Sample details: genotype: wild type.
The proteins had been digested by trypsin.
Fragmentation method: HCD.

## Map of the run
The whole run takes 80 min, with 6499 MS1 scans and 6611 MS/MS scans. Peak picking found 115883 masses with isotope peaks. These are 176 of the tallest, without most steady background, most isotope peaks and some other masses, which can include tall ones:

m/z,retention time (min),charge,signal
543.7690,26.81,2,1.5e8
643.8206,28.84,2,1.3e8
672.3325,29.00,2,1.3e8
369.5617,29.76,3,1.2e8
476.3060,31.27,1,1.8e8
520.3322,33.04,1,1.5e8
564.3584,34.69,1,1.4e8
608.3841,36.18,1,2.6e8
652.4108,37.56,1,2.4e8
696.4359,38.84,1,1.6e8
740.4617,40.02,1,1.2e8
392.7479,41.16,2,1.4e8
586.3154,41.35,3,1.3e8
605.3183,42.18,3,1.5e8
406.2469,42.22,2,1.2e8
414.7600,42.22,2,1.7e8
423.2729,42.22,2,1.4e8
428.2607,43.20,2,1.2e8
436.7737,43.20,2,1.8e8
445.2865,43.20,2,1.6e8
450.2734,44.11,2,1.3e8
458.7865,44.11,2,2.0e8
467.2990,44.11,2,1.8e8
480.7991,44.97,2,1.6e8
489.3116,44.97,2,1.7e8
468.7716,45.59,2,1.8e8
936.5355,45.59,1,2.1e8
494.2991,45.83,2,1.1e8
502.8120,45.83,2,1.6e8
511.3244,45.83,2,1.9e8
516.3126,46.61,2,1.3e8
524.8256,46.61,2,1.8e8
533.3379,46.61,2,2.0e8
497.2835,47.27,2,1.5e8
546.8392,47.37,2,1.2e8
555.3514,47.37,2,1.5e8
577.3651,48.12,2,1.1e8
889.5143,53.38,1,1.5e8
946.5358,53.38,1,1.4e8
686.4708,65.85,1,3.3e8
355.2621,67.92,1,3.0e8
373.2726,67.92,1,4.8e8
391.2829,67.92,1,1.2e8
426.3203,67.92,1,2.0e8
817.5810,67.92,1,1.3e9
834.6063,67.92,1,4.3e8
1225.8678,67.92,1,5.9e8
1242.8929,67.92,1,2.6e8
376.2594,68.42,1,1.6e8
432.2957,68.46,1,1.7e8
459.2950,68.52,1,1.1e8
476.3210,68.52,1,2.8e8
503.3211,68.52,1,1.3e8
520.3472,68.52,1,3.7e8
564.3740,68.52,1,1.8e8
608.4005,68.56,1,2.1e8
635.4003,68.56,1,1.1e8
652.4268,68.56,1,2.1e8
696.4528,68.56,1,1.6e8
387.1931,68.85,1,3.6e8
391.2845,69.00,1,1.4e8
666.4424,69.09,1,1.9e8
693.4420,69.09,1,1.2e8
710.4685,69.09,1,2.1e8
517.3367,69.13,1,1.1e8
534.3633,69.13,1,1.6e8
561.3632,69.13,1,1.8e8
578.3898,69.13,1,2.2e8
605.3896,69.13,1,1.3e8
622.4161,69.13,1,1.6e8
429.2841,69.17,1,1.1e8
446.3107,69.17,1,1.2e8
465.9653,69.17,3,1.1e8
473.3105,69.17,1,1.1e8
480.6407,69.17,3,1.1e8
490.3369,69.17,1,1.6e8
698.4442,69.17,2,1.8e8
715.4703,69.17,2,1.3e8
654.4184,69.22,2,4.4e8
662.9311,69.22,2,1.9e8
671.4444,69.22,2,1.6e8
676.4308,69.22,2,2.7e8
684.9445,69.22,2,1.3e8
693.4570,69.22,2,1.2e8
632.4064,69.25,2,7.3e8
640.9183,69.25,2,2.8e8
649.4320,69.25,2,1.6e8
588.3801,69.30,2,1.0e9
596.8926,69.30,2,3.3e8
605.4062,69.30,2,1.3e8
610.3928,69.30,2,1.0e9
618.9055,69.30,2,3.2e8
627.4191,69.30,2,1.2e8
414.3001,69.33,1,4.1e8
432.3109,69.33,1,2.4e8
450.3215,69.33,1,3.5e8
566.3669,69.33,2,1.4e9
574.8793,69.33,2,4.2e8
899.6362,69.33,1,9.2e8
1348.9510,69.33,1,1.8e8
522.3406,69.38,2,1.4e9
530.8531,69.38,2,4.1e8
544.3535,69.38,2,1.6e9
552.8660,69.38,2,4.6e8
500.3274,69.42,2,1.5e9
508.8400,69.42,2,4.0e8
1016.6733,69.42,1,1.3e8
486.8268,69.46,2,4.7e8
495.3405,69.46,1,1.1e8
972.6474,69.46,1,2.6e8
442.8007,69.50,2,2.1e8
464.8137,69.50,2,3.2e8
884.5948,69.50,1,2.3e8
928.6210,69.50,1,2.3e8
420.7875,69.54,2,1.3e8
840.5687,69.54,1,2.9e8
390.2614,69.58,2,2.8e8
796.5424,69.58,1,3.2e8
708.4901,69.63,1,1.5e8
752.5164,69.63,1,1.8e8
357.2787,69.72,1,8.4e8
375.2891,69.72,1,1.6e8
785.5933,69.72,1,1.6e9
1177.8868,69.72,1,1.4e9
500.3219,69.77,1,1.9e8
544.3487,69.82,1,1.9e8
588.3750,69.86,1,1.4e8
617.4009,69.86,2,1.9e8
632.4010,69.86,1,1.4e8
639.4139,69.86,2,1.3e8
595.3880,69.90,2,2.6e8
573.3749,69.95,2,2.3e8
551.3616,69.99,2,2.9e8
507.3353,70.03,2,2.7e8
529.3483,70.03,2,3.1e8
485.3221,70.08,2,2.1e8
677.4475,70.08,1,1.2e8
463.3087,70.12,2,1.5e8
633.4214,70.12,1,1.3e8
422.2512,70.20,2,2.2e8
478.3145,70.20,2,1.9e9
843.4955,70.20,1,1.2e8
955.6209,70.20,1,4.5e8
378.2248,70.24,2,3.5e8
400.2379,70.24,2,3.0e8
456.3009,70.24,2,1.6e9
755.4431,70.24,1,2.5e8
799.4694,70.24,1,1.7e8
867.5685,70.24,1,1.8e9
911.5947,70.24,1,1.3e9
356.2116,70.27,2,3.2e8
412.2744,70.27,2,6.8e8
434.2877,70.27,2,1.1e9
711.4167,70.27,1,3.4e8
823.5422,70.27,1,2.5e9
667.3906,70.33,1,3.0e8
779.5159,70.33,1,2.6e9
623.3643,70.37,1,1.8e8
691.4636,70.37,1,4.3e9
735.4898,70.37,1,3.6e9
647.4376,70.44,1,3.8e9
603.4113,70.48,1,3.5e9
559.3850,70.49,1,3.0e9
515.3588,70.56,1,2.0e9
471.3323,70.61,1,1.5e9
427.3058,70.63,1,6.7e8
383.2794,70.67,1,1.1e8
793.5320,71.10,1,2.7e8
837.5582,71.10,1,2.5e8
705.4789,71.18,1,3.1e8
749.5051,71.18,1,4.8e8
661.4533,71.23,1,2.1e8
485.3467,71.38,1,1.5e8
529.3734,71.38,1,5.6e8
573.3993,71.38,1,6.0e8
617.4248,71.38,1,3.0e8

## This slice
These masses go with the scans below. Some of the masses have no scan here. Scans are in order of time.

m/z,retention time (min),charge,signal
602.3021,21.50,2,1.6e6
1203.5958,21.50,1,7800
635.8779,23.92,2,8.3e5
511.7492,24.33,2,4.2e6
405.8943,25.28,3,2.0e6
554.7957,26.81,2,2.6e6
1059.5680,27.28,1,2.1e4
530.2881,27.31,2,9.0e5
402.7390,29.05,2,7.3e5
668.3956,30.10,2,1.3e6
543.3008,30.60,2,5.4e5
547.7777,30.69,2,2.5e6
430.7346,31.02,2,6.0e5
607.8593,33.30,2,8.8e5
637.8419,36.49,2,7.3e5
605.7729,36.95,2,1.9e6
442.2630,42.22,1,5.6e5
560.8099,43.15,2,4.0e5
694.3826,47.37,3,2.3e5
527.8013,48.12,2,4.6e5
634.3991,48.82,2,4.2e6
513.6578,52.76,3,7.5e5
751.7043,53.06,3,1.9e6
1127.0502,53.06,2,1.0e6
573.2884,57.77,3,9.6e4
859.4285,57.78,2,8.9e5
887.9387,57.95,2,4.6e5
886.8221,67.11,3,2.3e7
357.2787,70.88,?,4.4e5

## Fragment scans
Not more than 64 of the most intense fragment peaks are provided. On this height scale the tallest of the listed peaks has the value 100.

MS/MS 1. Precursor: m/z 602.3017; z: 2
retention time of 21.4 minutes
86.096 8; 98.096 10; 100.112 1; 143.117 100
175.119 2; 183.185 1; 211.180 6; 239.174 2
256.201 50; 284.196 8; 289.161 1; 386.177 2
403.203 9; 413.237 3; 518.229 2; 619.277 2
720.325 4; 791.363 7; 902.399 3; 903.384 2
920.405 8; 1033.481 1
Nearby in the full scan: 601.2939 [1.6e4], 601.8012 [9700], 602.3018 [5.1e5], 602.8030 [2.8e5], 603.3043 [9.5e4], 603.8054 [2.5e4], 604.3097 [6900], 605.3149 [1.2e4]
Assigned peaks: 86.10 -> Imm-L/I; 143.12 -> a1+; 175.12 -> y1+; 256.20 -> a2+; 284.20 -> b2+; 289.16 -> y2+; 386.18 -> y3-NH3+; 403.20 -> y3+; 413.24 -> b3+; 518.23 -> y4+; 619.28 -> y5+; 720.33 -> y6+; 791.36 -> y7+; 902.40 -> y8-H2O+; 903.38 -> y8-NH3+; 920.41 -> y8+; 1033.48 -> y9+
Rank 1: [Carbamidomethyl]-ILEATTDNNR
Reliability: 0.85
Other contenders: something unlisted (0.15)

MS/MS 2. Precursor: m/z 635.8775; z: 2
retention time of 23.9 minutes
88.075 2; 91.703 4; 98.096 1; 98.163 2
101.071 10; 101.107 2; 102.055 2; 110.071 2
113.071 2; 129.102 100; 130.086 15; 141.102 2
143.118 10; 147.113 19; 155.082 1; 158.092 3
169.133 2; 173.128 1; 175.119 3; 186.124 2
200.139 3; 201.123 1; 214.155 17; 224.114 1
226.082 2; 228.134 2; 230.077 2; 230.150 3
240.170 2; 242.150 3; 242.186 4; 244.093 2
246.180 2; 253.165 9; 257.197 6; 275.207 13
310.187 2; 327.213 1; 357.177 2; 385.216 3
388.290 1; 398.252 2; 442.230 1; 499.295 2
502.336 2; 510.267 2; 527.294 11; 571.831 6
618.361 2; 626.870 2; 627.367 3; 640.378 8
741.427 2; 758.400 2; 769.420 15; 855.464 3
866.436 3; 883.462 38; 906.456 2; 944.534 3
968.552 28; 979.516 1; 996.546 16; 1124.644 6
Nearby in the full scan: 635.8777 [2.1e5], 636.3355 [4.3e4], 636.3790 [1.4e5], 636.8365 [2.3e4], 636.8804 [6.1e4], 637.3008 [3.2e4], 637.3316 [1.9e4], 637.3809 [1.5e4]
Assigned peaks: 101.11 -> Imm-K; 102.06 -> Imm-E; 129.10 -> y1-H2O+; 130.09 -> y1-NH3+; 143.12 -> a1+; 147.11 -> y1+; 200.14 -> int(NI-CO); 226.08 -> int(EN-H2O); 228.13 -> int(NI); 242.19 -> int(IK); 244.09 -> int(EN); 257.20 -> y2-H2O+; 275.21 -> y2+; 310.19 -> b2-NH3+; 327.21 -> b2+; 357.18 -> int(IEN); 385.22 -> b6++; 388.29 -> y3+; 398.25 -> b3+; 442.23 -> b7++; 499.30 -> a4+; 502.34 -> y4+; 510.27 -> b4-NH3+; 527.29 -> b4+; 626.87 -> parent-H2O++; 627.37 -> parent-NH3++; 640.38 -> b5+; 741.43 -> a6+; 769.42 -> b6+; 855.46 -> a7+; 866.44 -> b7-NH3+; 883.46 -> b7+; 944.53 -> y8+; 968.55 -> a8+; 979.52 -> b8-NH3+; 996.55 -> b8+; 1124.64 -> b9+
Rank 1: [Carbamidomethyl]-LRAEIENIKK
Reliability: 0.70
Other contenders: something unlisted (0.30)

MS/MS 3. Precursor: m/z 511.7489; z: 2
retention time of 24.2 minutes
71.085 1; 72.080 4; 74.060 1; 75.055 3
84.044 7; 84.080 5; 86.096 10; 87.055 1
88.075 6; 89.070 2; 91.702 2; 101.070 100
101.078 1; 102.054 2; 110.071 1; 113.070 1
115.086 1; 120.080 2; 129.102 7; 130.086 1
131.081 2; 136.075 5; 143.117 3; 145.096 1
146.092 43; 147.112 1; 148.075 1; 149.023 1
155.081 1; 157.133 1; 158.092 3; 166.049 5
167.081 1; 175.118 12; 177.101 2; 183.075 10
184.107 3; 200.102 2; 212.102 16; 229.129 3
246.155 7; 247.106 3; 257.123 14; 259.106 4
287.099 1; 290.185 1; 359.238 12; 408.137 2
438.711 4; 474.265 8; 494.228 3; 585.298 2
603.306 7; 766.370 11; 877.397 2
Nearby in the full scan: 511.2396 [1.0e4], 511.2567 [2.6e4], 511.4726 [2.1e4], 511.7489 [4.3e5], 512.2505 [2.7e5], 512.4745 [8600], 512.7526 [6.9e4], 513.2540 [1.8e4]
Assigned peaks: 84.04 -> Imm-E-H2O; 86.10 -> Imm-L/I; 101.07 -> a1+; 102.05 -> Imm-E; 136.08 -> Imm-Y; 158.09 -> y1-NH3+; 175.12 -> y1+; 229.13 -> a2+; 246.16 -> y2+; 257.12 -> b2+; 359.24 -> y3+; 408.14 -> int(YED); 438.71 -> y7-H2O++; 474.27 -> y4+; 585.30 -> y5-H2O+; 603.31 -> y5+; 766.37 -> y6+; 877.40 -> y7-NH3+
Rank 1: [Carbamidomethyl]-AQYEDIAR
Reliability: 0.75
Other contenders: something unlisted (0.25)

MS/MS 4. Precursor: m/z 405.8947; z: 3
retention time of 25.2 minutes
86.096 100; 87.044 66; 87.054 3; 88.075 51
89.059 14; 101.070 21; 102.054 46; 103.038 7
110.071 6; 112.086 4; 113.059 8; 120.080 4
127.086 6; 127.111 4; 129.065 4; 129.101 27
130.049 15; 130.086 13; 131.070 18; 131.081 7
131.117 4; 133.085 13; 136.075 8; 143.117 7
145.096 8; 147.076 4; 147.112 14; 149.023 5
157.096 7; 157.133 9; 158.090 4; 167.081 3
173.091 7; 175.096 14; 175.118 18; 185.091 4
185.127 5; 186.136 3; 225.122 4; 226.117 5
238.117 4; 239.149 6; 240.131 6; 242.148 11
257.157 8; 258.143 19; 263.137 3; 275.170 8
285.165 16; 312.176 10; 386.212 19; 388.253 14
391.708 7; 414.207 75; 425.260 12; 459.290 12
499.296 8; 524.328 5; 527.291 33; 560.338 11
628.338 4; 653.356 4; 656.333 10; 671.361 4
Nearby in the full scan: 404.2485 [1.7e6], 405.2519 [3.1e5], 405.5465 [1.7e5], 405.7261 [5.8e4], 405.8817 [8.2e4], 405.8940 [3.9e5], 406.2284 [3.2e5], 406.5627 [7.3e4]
Assigned peaks: 86.10 -> Imm-L/I; 101.07 -> Imm-Q; 102.05 -> Imm-E; 112.09 -> Imm-R-NH3; 129.10 -> y1-H2O+; 130.09 -> y1-NH3+; 147.11 -> y1+; 186.14 -> a1+; 257.16 -> y2-H2O+; 258.14 -> y2-NH3+; 275.17 -> y2+; 285.17 -> b2+; 386.21 -> a3+; 388.25 -> y3+; 414.21 -> b3+; 459.29 -> y4+; 499.30 -> a4+; 527.29 -> b4+; 560.34 -> y5+; 628.34 -> a5+; 656.33 -> b5+
Rank 1: [Carbamidomethyl]-RAELETALQK
Reliability: 0.65
Other contenders: something unlisted (0.35)

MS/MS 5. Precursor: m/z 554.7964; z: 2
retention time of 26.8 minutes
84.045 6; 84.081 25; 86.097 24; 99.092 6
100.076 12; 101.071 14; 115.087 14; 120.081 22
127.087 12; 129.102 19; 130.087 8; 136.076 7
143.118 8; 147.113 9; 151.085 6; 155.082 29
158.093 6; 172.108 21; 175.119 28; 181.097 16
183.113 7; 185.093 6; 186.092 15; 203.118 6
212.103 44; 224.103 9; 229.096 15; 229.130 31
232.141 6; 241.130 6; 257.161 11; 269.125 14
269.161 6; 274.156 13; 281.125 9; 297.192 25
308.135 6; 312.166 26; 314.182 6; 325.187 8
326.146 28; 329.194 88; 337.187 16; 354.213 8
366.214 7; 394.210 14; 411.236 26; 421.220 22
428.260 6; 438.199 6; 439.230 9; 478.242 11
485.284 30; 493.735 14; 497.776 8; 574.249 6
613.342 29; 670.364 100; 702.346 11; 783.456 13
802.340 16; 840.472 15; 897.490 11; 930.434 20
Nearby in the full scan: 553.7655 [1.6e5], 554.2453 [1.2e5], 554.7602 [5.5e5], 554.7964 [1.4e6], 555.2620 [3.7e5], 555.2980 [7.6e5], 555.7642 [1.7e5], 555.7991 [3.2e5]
Assigned peaks: 86.10 -> Imm-L/I; 127.09 -> int(GP-CO); 155.08 -> int(GP); 158.09 -> y1-NH3+; 175.12 -> y1+; 212.10 -> b3+; 232.14 -> y2+; 241.13 -> a4+; 269.13 -> b4+; 308.14 -> b5-H2O+; 312.17 -> y3-NH3+; 325.19 -> int(PGGL); 326.15 -> b5+; 329.19 -> y3+; 411.24 -> y4-NH3+; 421.22 -> b6-H2O+; 428.26 -> y4+; 439.23 -> b6+; 478.24 -> b7-H2O+; 485.28 -> y5+; 497.78 -> y12++; 613.34 -> y7+; 670.36 -> y8+; 783.46 -> y9+; 840.47 -> y10+; 897.49 -> y11+
Rank 1: GGPGGLGGAGVPGR
Reliability: 0.99

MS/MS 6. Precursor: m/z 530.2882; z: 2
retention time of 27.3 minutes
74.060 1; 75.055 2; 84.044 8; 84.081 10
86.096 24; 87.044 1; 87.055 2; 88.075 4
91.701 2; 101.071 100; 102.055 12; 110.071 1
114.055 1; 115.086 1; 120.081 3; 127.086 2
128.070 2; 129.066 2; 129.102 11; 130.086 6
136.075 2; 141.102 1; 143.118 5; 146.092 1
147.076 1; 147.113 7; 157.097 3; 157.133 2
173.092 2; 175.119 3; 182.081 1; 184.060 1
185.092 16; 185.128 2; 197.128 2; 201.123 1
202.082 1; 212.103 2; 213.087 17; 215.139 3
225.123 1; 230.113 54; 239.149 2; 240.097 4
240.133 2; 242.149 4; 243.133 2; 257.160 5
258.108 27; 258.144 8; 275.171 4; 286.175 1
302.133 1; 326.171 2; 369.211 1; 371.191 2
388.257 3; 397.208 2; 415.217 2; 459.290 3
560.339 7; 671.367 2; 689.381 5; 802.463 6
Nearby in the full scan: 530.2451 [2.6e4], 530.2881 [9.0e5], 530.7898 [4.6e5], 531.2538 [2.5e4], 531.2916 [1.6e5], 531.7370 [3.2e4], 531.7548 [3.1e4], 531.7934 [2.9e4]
Assigned peaks: 74.06 -> Imm-T; 84.04 -> Imm-E-H2O; 84.08 -> Imm-K-NH3; 86.10 -> Imm-L/I; 101.07 -> a1+; 102.06 -> Imm-E; 129.07 -> b1+; 129.10 -> y1-H2O+; 130.09 -> y1-NH3+; 147.11 -> y1+; 157.13 -> int(AL-CO); 173.09 -> int(TA); 185.13 -> int(AL); 215.14 -> int(EL-CO); 225.12 -> int(EL-H2O); 230.11 -> a2+; 240.10 -> b2-H2O+; 242.15 -> int(LQ); 243.13 -> int(EL); 257.16 -> y2-H2O+; 258.11 -> b2+; 258.14 -> y2-NH3+; 275.17 -> y2+; 286.18 -> int(TAL); 302.13 -> int(ETA); 371.19 -> b3+; 388.26 -> y3+; 415.22 -> int(LETA); 459.29 -> y4+; 560.34 -> y5+; 671.37 -> y6-H2O+; 689.38 -> y6+; 802.46 -> y7+
Rank 1: [Carbamidomethyl]-AELETALQK
Reliability: 0.85
Other contenders: something unlisted (0.15)

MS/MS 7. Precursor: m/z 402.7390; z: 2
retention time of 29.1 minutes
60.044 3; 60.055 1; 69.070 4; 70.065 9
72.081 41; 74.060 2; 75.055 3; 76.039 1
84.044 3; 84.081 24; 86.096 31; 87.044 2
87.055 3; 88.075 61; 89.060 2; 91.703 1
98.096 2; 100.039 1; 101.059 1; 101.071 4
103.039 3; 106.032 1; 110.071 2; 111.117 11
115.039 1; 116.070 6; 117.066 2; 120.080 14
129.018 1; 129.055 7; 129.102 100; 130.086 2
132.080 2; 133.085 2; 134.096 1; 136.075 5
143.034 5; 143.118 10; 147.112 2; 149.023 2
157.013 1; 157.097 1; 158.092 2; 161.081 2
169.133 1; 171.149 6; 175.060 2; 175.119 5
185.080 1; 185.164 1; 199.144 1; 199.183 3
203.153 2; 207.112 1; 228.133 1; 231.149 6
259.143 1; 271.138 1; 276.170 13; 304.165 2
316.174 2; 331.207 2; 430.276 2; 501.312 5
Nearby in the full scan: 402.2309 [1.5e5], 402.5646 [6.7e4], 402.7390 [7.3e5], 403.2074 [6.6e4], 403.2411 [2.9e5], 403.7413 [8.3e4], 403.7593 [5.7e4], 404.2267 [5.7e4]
Assigned peaks: 72.08 -> Imm-V; 120.08 -> Imm-F; 129.10 -> a1+; 157.10 -> b1+; 158.09 -> y1-NH3+; 175.12 -> y1+; 228.13 -> int(AVG); 276.17 -> a2+; 304.17 -> b2+; 331.21 -> y3+; 430.28 -> y4+; 501.31 -> y5+
Rank 1: [Carbamidomethyl]-VFAVGVR
Reliability: 0.60
Other contenders: something unlisted (0.40)

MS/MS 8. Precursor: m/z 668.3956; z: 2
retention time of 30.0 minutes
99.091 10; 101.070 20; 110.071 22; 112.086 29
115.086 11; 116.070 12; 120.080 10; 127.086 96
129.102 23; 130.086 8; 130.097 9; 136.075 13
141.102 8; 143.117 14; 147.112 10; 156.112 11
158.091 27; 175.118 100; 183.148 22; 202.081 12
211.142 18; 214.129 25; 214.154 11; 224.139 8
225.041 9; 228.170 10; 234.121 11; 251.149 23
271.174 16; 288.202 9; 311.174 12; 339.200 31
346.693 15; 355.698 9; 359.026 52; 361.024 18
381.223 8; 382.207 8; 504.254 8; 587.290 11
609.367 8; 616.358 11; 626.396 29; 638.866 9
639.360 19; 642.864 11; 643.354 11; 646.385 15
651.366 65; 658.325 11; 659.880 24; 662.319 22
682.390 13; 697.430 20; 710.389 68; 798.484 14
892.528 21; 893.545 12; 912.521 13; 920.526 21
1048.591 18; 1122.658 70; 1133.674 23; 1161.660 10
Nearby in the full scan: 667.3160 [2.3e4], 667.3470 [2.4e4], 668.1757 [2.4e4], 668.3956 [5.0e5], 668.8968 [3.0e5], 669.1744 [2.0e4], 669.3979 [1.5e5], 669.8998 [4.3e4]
Assigned peaks: 101.07 -> Imm-Q; 112.09 -> Imm-R-NH3; 158.09 -> y1-NH3+; 175.12 -> y1+; 183.15 -> int(PL-CO); 211.14 -> int(PL); 214.13 -> b1+; 271.17 -> y2-NH3+; 288.20 -> y2+; 311.17 -> b5-H2O++; 339.20 -> int(PIQ); 346.69 -> b6-H2O++; 355.70 -> b6++; 609.37 -> y5-NH3+; 626.40 -> y5+; 639.36 -> b5+; 659.88 -> parent-NH3++; 697.43 -> y6+; 710.39 -> b6+; 798.48 -> y7+; 892.53 -> a8+; 912.52 -> y8+; 920.53 -> b8+; 1048.59 -> b9+; 1122.66 -> y10+; 1133.67 -> a10+; 1161.66 -> b10+
Rank 1: [Carbamidomethyl]-RPLNTAPIQLR
Reliability: 0.85
Other contenders: something unlisted (0.15)

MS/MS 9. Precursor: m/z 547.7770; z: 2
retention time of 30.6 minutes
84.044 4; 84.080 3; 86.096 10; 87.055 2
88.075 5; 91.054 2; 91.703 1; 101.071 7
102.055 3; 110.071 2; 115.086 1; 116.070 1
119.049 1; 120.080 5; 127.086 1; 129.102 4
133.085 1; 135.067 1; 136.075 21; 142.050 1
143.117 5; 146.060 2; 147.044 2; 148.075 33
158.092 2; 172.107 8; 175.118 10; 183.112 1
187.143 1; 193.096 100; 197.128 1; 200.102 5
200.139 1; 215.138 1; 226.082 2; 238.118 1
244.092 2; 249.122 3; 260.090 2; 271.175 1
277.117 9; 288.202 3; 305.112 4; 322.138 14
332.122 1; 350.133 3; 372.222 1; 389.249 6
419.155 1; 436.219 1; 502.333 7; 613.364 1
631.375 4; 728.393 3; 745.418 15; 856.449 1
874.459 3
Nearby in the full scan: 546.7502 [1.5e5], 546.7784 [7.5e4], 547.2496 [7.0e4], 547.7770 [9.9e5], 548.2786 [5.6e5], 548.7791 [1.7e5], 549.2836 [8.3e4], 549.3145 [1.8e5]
Assigned peaks: 84.04 -> Imm-E-H2O; 86.10 -> Imm-L/I; 87.06 -> Imm-N; 102.06 -> Imm-E; 136.08 -> Imm-Y; 158.09 -> y1-NH3+; 175.12 -> y1+; 187.14 -> int(LT-CO); 193.10 -> a1+; 197.13 -> int(LT-H2O); 215.14 -> int(LT); 226.08 -> int(EN-H2O); 244.09 -> int(EN); 271.18 -> y2-NH3+; 288.20 -> y2+; 322.14 -> a2+; 332.12 -> b2-H2O+; 350.13 -> b2+; 372.22 -> y3-NH3+; 389.25 -> y3+; 502.33 -> y4+; 613.36 -> y5-H2O+; 631.38 -> y5+; 728.39 -> y6-NH3+; 745.42 -> y6+; 856.45 -> y7-H2O+; 874.46 -> y7+
Rank 1: [Carbamidomethyl]-YENELTLR
Reliability: 0.90

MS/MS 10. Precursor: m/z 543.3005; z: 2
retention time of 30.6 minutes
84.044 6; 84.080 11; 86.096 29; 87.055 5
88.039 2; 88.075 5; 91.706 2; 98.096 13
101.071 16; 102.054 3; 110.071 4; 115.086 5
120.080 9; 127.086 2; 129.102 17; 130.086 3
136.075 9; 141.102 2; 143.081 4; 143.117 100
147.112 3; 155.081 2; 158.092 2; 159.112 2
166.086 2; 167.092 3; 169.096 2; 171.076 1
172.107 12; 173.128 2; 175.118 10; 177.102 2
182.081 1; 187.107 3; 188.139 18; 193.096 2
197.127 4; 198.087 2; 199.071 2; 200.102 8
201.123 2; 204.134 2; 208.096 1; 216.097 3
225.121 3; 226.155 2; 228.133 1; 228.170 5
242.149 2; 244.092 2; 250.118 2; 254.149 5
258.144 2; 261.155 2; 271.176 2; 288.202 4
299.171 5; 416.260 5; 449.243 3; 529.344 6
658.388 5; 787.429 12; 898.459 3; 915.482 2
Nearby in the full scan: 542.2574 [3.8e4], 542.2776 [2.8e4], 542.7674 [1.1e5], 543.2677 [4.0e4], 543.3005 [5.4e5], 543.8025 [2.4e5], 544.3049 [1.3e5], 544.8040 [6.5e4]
Assigned peaks: 84.04 -> Imm-E-H2O; 86.10 -> Imm-L/I; 101.07 -> Imm-Q; 102.05 -> Imm-E; 143.12 -> a1+; 158.09 -> y1-NH3+; 175.12 -> y1+; 242.15 -> int(IQ); 271.18 -> a2+; 288.20 -> y2+; 299.17 -> b2+; 416.26 -> y3+; 449.24 -> y7-H2O++; 529.34 -> y4+; 658.39 -> y5+; 787.43 -> y6+; 898.46 -> y7-NH3+; 915.48 -> y7+
Rank 1: [Carbamidomethyl]-LQEEIQLR
Reliability: 0.90

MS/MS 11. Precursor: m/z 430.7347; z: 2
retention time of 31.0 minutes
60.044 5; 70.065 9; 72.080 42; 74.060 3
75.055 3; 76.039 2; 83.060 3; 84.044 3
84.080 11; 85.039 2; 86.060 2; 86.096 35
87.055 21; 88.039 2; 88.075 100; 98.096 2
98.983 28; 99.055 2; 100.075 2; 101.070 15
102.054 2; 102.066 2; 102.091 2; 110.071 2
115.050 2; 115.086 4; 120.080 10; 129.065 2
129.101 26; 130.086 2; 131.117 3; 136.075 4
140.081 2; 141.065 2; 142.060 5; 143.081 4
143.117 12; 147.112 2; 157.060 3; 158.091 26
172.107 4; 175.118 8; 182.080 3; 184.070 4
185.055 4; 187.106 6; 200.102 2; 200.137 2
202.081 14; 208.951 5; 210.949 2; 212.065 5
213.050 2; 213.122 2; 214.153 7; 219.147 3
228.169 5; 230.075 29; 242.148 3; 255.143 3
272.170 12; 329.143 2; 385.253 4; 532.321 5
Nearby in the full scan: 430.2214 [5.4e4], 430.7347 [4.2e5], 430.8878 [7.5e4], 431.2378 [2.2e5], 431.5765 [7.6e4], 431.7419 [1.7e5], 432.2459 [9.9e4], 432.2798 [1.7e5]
Assigned peaks: 70.07 -> Imm-P; 72.08 -> Imm-V; 86.10 -> Imm-L/I; 87.06 -> a1+; 88.04 -> Imm-D; 115.05 -> b1+; 120.08 -> Imm-F; 158.09 -> y1-NH3+; 175.12 -> y1+; 202.08 -> a2+; 212.07 -> b2-H2O+; 230.08 -> b2+; 255.14 -> y2-NH3+; 272.17 -> y2+; 329.14 -> b3+; 385.25 -> y3+; 532.32 -> y4+
Rank 1: [Carbamidomethyl]-GDVFIPR
Reliability: 0.80
Other contenders: something unlisted (0.20)

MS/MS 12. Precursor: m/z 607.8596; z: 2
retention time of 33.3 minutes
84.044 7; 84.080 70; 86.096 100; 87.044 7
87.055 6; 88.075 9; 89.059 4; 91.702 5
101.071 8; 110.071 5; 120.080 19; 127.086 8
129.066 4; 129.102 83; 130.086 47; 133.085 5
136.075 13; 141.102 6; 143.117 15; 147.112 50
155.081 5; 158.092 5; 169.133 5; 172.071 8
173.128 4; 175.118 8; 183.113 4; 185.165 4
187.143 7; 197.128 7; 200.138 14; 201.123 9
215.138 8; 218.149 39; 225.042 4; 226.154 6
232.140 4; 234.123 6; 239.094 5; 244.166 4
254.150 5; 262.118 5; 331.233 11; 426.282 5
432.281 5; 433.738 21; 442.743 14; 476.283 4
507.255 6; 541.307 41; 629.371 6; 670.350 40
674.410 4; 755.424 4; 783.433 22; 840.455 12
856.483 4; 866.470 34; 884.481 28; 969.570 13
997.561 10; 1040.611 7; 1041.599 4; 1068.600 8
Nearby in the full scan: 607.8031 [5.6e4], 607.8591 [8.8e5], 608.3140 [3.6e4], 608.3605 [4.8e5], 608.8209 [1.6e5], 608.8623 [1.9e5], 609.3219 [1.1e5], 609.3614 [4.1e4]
Assigned peaks: 84.04 -> Imm-E-H2O; 84.08 -> Imm-K-NH3; 86.10 -> Imm-L/I; 129.10 -> y1-H2O+; 130.09 -> y1-NH3+; 147.11 -> y1+; 187.14 -> int(LT-CO); 197.13 -> int(LT-H2O); 200.14 -> y2-H2O+; 201.12 -> y2-NH3+; 215.14 -> int(LT); 218.15 -> y2+; 331.23 -> y3+; 426.28 -> b3+; 432.28 -> y4+; 433.74 -> b7-H2O++; 442.74 -> b7++; 541.31 -> b4+; 670.35 -> b5+; 674.41 -> y6+; 783.43 -> b6+; 856.48 -> a7+; 866.47 -> b7-H2O+; 884.48 -> b7+; 969.57 -> a8+; 997.56 -> b8+; 1040.61 -> a9+; 1068.60 -> b9+
Rank 1: [Carbamidomethyl]-RVLDELTLAK
Reliability: 0.60
Other contenders: something unlisted (0.40)

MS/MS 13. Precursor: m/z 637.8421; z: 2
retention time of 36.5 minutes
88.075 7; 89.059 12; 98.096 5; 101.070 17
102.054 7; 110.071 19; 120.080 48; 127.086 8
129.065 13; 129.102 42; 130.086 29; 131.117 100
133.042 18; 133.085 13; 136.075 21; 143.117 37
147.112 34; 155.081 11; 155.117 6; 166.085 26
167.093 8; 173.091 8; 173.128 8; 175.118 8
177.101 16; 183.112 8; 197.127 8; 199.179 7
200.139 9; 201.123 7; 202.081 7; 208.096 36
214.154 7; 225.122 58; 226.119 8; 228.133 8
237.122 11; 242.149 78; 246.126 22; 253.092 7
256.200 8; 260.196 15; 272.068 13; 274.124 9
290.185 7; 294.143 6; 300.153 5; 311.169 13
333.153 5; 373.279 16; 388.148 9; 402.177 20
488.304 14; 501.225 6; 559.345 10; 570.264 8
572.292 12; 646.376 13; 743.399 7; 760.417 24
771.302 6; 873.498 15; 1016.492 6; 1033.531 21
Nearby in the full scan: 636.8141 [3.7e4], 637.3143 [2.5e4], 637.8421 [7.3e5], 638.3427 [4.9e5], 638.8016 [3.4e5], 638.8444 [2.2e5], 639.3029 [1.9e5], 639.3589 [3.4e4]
Assigned peaks: 101.07 -> Imm-Q; 129.10 -> y1-H2O+; 130.09 -> y1-NH3+; 133.04 -> Imm-C(cam); 147.11 -> y1+; 214.15 -> a2+; 225.12 -> b2-NH3+; 242.15 -> b2+; 260.20 -> y2+; 300.15 -> int(ADL); 373.28 -> y3+; 402.18 -> b3+; 488.30 -> y4+; 559.35 -> y5+; 572.29 -> y10-H2O++; 646.38 -> y6+; 760.42 -> y7+; 873.50 -> y8+; 1033.53 -> y9+
Rank 1: LQC[Carbamidomethyl]LNSADLLK
Reliability: 0.99

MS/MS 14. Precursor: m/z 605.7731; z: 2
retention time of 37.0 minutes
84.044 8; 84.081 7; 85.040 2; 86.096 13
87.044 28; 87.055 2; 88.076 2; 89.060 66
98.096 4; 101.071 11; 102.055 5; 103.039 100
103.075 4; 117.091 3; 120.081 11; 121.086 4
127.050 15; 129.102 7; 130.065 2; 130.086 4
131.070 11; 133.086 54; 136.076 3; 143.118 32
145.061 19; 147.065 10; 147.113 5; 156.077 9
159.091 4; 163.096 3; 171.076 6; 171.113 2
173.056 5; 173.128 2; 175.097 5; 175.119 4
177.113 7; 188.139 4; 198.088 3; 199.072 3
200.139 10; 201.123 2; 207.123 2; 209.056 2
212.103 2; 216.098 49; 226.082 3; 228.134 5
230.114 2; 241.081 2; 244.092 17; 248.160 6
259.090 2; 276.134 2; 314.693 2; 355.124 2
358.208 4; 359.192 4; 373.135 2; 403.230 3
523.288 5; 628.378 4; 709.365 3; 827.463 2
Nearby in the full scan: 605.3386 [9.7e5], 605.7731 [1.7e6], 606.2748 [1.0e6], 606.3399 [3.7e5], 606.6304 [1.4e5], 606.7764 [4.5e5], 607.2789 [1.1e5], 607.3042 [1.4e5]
Assigned peaks: 84.04 -> Imm-E-H2O; 84.08 -> Imm-K-NH3; 101.07 -> Imm-Q; 102.06 -> Imm-E; 120.08 -> Imm-F; 129.10 -> y1-H2O+; 130.09 -> y1-NH3+; 145.06 -> a1+; 147.11 -> y1+; 159.09 -> Imm-W; 173.06 -> b1+; 216.10 -> a2+; 226.08 -> b2-H2O+; 244.09 -> b2+; 248.16 -> y2+; 355.12 -> b3-H2O+; 358.21 -> y3-H2O+; 359.19 -> y3-NH3+; 373.14 -> b3+; 523.29 -> y4+; 709.37 -> y5+
Rank 1: [Carbamidomethyl]-DAEEWFQTK
Reliability: 0.70
Other contenders: something unlisted (0.30)

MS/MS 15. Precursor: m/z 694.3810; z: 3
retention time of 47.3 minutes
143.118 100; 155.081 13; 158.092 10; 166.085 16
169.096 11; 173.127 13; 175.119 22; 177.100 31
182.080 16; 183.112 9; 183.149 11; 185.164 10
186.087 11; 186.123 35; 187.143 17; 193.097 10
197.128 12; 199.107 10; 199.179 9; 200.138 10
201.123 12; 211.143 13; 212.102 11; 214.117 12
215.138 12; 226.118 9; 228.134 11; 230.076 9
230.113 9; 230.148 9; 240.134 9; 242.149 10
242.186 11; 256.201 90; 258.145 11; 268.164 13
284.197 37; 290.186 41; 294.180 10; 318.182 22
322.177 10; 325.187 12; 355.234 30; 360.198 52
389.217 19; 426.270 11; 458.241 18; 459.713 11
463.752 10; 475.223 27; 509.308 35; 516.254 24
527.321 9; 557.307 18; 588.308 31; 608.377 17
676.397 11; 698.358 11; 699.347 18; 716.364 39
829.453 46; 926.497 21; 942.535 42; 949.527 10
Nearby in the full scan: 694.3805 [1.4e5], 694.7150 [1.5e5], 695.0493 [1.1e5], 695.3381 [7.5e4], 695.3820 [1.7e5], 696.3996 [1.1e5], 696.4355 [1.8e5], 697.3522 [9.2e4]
Assigned peaks: 143.12 -> a1+; 158.09 -> y1-NH3+; 173.13 -> int(TV-CO); 175.12 -> y1+; 183.11 -> int(TV-H2O); 186.09 -> int(NA); 186.12 -> int(NV-CO); 201.12 -> int(TV); 214.12 -> int(NV); 230.08 -> int(DN); 242.15 -> int(LQ); 256.20 -> a2+; 284.20 -> b2+; 355.23 -> b3+; 360.20 -> y3+; 426.27 -> b4+; 475.22 -> y4+; 509.31 -> b5-H2O+; 527.32 -> b5+; 588.31 -> y5+; 608.38 -> b6-H2O+; 698.36 -> y6-H2O+; 699.35 -> y6-NH3+; 716.36 -> y6+; 829.45 -> y7+; 926.50 -> b9+; 942.54 -> y8+
Rank 1: [Carbamidomethyl]-ILAATVDNANVLLQIDNAR
Reliability: 0.65
Other contenders: something unlisted (0.35)

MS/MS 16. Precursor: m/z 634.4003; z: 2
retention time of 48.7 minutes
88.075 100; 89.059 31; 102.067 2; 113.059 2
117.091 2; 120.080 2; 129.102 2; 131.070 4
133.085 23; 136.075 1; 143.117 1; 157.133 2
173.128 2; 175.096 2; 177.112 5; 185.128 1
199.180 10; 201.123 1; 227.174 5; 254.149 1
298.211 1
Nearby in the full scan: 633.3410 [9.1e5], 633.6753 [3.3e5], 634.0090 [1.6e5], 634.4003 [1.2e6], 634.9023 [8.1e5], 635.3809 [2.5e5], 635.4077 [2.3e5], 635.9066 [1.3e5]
Assigned peaks: -
Rank 1: no confident match

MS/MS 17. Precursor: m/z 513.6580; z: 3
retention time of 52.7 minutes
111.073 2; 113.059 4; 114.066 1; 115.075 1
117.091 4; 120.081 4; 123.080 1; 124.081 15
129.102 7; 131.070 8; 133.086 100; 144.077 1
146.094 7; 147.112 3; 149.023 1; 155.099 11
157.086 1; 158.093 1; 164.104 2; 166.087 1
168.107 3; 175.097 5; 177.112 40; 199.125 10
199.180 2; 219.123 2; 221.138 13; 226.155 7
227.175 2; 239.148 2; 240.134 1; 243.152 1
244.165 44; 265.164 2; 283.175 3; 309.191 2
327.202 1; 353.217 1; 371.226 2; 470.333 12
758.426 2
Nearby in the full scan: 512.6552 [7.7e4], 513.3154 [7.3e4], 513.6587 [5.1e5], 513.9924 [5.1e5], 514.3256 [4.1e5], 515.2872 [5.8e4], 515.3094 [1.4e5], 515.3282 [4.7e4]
Assigned peaks: 129.10 -> y1-H2O+; 147.11 -> y1+; 226.16 -> y2-H2O+; 244.17 -> y2+; 470.33 -> y4+
Rank 1: KVLIQTKAADILPK via the M+1 peak
Reliability: 0.25
Other contenders: KVLIQ[Deamidated]TKAADILPK (0.15); something unlisted (0.60)
The extra dalton could be deamidation or an isotope peak.

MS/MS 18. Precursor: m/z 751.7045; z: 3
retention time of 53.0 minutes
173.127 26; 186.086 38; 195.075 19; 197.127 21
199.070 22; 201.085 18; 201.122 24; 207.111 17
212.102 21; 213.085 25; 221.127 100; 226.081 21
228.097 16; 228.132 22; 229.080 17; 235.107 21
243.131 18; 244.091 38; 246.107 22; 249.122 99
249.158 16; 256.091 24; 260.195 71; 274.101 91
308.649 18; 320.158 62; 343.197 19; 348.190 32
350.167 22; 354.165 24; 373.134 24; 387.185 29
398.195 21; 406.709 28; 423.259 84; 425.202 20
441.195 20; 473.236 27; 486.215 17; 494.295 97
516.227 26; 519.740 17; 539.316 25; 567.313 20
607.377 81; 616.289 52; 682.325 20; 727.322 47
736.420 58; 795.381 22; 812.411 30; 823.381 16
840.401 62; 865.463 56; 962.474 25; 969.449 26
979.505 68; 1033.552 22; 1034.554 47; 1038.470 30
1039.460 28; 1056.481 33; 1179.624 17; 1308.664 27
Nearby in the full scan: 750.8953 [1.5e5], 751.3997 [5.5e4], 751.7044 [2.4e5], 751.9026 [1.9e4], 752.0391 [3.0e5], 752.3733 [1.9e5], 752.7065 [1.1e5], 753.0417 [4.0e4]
Assigned peaks: 246.11 -> a2+; 256.09 -> b2-H2O+; 260.20 -> y2+; 274.10 -> b2+; 348.19 -> int(LAY); 373.13 -> int(NEE); 387.19 -> b3+; 423.26 -> y3+; 486.22 -> int(LNEE); 494.30 -> y4+; 516.23 -> b4+; 607.38 -> y5+; 727.32 -> b6-CH4SO+; 736.42 -> y6+; 840.40 -> b7-CH4SO+; 865.46 -> y7+; 962.47 -> y8-NH3+; 969.45 -> b8-CH4SO+; 979.51 -> y8+
Rank 1: [Carbamidomethyl]-TDLEM[Oxidation]QIEQLNEELAYLK
Reliability: 0.70
Other contenders: something unlisted (0.30)

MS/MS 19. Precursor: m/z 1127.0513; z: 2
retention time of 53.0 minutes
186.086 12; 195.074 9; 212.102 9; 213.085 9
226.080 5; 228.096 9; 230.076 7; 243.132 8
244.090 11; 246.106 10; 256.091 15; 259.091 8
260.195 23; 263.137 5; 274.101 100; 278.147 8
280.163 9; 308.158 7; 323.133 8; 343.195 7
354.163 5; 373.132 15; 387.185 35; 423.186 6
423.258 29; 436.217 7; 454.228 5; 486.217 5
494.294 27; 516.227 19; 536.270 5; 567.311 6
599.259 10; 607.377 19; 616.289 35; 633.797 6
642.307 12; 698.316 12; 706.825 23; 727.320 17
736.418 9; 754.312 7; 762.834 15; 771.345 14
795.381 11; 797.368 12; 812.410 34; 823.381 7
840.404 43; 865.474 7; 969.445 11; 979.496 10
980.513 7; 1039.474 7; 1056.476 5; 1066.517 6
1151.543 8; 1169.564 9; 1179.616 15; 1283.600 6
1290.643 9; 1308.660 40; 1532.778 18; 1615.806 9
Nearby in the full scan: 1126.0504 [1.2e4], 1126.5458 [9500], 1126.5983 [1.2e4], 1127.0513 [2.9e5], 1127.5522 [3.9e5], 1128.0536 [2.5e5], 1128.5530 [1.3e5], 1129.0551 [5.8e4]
Assigned peaks: 246.11 -> a2+; 256.09 -> b2-H2O+; 260.20 -> y2+; 274.10 -> b2+; 373.13 -> int(NEE); 387.19 -> b3+; 423.26 -> y3+; 486.22 -> int(LNEE); 494.29 -> y4+; 516.23 -> b4+; 599.26 -> b5-CH4SO+; 607.38 -> y5+; 727.32 -> b6-CH4SO+; 736.42 -> y6+; 840.40 -> b7-CH4SO+; 969.45 -> b8-CH4SO+; 979.50 -> y8+
Rank 1: [Carbamidomethyl]-TDLEM[Oxidation]QIEQLNEELAYLK
Reliability: 0.75
Other contenders: something unlisted (0.25)

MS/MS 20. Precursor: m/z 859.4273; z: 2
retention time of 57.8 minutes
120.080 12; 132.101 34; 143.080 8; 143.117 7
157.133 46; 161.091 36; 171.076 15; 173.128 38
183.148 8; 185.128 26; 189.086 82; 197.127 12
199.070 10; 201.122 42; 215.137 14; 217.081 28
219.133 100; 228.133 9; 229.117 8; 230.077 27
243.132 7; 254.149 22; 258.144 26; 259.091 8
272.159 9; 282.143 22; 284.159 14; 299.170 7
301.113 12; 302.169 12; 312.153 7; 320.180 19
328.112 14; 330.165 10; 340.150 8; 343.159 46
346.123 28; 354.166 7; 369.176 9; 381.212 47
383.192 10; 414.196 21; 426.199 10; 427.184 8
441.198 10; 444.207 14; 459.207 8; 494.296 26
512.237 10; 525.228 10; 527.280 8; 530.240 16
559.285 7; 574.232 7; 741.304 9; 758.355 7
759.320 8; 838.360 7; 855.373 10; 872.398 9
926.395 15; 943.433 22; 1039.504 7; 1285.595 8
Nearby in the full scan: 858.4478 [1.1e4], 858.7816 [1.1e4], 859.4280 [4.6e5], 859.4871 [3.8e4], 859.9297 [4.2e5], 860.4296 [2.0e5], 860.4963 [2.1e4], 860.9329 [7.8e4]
Assigned peaks: 132.10 -> y1+; 157.13 -> a2+; 185.13 -> b2+; 201.12 -> y2-H2O+; 219.13 -> y2+; 254.15 -> b3-H2O+; 272.16 -> b3+; 299.17 -> int(NAL); 301.11 -> int(DNA); 302.17 -> y3-H2O+; 312.15 -> int(ISE-H2O); 320.18 -> y3+; 328.11 -> int(SEE-H2O); 330.17 -> int(ISE); 343.16 -> int(LDN); 346.12 -> int(SEE); 383.19 -> b4-H2O+; 414.20 -> int(LDNA); 444.21 -> int(NDIT); 459.21 -> int(ISEE); 512.24 -> b5-H2O+; 530.24 -> b5+; 758.36 -> b7+; 855.37 -> b8-NH3+; 872.40 -> b8+; 943.43 -> b9+; 1285.60 -> b12+
Rank 1: AISEELDNALNDITSL
Reliability: 0.99

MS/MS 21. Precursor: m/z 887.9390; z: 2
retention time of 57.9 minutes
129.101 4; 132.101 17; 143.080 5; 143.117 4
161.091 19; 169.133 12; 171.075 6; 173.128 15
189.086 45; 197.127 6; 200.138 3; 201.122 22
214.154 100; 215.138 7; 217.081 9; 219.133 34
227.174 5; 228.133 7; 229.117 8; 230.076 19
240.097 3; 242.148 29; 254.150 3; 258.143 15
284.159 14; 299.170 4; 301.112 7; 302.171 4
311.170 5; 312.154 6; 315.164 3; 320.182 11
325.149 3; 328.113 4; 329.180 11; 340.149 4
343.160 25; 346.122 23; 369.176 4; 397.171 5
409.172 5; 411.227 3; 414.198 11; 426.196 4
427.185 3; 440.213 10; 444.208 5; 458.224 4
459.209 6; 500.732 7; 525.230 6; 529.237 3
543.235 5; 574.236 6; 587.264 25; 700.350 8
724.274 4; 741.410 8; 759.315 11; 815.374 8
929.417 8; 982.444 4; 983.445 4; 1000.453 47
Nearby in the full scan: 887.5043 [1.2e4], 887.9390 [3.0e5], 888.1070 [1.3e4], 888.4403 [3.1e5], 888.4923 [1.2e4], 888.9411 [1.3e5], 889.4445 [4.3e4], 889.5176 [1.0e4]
Compared with scan 20, this peptide measures about 57.02 Da heavier. The peaks in common include scan 20's y1+, y2+ and y3+. Moved by the same mass: that scan's b2+ to 242.15, b3+ to 329.18, b5+ to 587.26, b7+ to 815.37, b8+ to 929.42.
Assigned peaks: 132.10 -> y1+; 161.09 -> int(TS-CO); 171.08 -> int(TS-H2O); 189.09 -> int(TS); 197.13 -> int(IT-H2O); 200.14 -> int(LN-CO); 201.12 -> y2-H2O+; 214.15 -> a2+; 215.14 -> int(IT); 217.08 -> int(SE); 219.13 -> y2+; 228.13 -> int(LN); 229.12 -> int(LD); 230.08 -> int(DN); 242.15 -> b2+; 299.17 -> int(NAL); 301.11 -> int(DNA); 302.17 -> y3-H2O+; 311.17 -> b3-H2O+; 320.18 -> y3+; 328.11 -> int(SEE-H2O); 329.18 -> b3+; 343.16 -> int(LDN); 346.12 -> int(SEE); 414.20 -> int(LDNA); 440.21 -> b4-H2O+; 444.21 -> int(NDIT); 458.22 -> b4+; 459.21 -> int(ISEE); 587.26 -> b5+; 700.35 -> b6+; 815.37 -> b7+; 929.42 -> b8+; 982.44 -> b9-H2O+; 983.45 -> b9-H2O+ 13C; 1000.45 -> b9+
Rank 1: [Carbamidomethyl]-AISEELDNALNDITSL
Reliability: 0.75
Other contenders: something unlisted (0.25)

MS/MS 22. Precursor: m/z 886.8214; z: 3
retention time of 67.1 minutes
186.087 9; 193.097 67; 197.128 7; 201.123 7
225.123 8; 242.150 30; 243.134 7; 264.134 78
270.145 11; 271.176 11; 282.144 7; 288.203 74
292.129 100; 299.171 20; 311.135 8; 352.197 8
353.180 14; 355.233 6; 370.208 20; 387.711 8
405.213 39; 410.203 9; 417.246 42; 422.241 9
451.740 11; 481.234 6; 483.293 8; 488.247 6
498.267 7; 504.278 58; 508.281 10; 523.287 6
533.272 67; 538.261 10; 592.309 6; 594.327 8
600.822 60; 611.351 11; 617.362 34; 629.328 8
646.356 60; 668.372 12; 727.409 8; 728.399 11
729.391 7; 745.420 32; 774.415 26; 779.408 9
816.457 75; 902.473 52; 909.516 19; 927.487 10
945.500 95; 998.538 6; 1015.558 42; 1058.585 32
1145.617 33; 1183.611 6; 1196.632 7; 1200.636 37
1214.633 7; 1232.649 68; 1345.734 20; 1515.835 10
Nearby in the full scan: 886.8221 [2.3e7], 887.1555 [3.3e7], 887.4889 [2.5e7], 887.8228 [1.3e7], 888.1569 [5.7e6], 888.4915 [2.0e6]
Assigned peaks: 186.09 -> int(QG); 193.10 -> a1+; 201.12 -> int(IS); 225.12 -> int(IE-H2O); 242.15 -> int(LQ); 243.13 -> int(IE); 264.13 -> a2+; 271.18 -> y2-NH3+; 288.20 -> y2+; 292.13 -> b2+; 299.17 -> int(IQG); 355.23 -> int(LQL); 370.21 -> int(QLQ); 405.21 -> b3+; 417.25 -> y3+; 483.29 -> int(LQLQ); 498.27 -> int(QLQQ); 504.28 -> y4+; 533.27 -> b4+; 617.36 -> y5+; 629.33 -> b5-NH3+; 646.36 -> b5+; 727.41 -> y6-H2O+; 728.40 -> y6-NH3+; 745.42 -> y6+; 774.42 -> b6+; 816.46 -> y7+; 902.47 -> b7+; 927.49 -> y8-H2O+; 945.50 -> y8+; 998.54 -> b8-NH3+; 1015.56 -> b8+; 1058.59 -> y9+; 1145.62 -> y10+; 1183.61 -> b10-NH3+; 1200.64 -> b10+; 1214.63 -> y11-H2O+; 1232.65 -> y11+; 1345.73 -> y12+; 1515.84 -> y14+
Rank 1: [Carbamidomethyl]-YALQLQQIQGLISSIEAQLSELR
Reliability: 0.65
Other contenders: something unlisted (0.35)

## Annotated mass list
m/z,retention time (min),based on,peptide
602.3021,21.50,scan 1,[Carbamidomethyl]-ILEATTDNNR
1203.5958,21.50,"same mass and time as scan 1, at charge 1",[Carbamidomethyl]-ILEATTDNNR
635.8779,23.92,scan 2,[Carbamidomethyl]-LRAEIENIKK (uncertain)
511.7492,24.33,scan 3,[Carbamidomethyl]-AQYEDIAR (uncertain)
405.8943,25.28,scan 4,[Carbamidomethyl]-RAELETALQK (uncertain)
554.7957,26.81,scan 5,GGPGGLGGAGVPGR
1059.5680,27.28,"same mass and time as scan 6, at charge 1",[Carbamidomethyl]-AELETALQK
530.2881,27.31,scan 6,[Carbamidomethyl]-AELETALQK
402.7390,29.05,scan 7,[Carbamidomethyl]-VFAVGVR (uncertain)
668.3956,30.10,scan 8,[Carbamidomethyl]-RPLNTAPIQLR
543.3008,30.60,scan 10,[Carbamidomethyl]-LQEEIQLR
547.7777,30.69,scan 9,[Carbamidomethyl]-YENELTLR
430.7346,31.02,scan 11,[Carbamidomethyl]-GDVFIPR (uncertain)
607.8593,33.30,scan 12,[Carbamidomethyl]-RVLDELTLAK (uncertain)
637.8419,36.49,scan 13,LQC[Carbamidomethyl]LNSADLLK
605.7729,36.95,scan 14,[Carbamidomethyl]-DAEEWFQTK (uncertain)
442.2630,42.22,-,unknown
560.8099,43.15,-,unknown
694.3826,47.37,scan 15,[Carbamidomethyl]-ILAATVDNANVLLQIDNAR (uncertain)
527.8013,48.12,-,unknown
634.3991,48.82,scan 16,unknown
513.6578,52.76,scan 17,KVLIQTKAADILPK via the M+1 peak (only a guess)
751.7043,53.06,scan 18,[Carbamidomethyl]-TDLEM[Oxidation]QIEQLNEELAYLK (uncertain)
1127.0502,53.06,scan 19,[Carbamidomethyl]-TDLEM[Oxidation]QIEQLNEELAYLK (uncertain)
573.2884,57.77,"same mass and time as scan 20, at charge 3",AISEELDNALNDITSL
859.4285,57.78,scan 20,AISEELDNALNDITSL
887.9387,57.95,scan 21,[Carbamidomethyl]-AISEELDNALNDITSL (uncertain)
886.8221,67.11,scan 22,[Carbamidomethyl]-YALQLQQIQGLISSIEAQLSELR (uncertain)
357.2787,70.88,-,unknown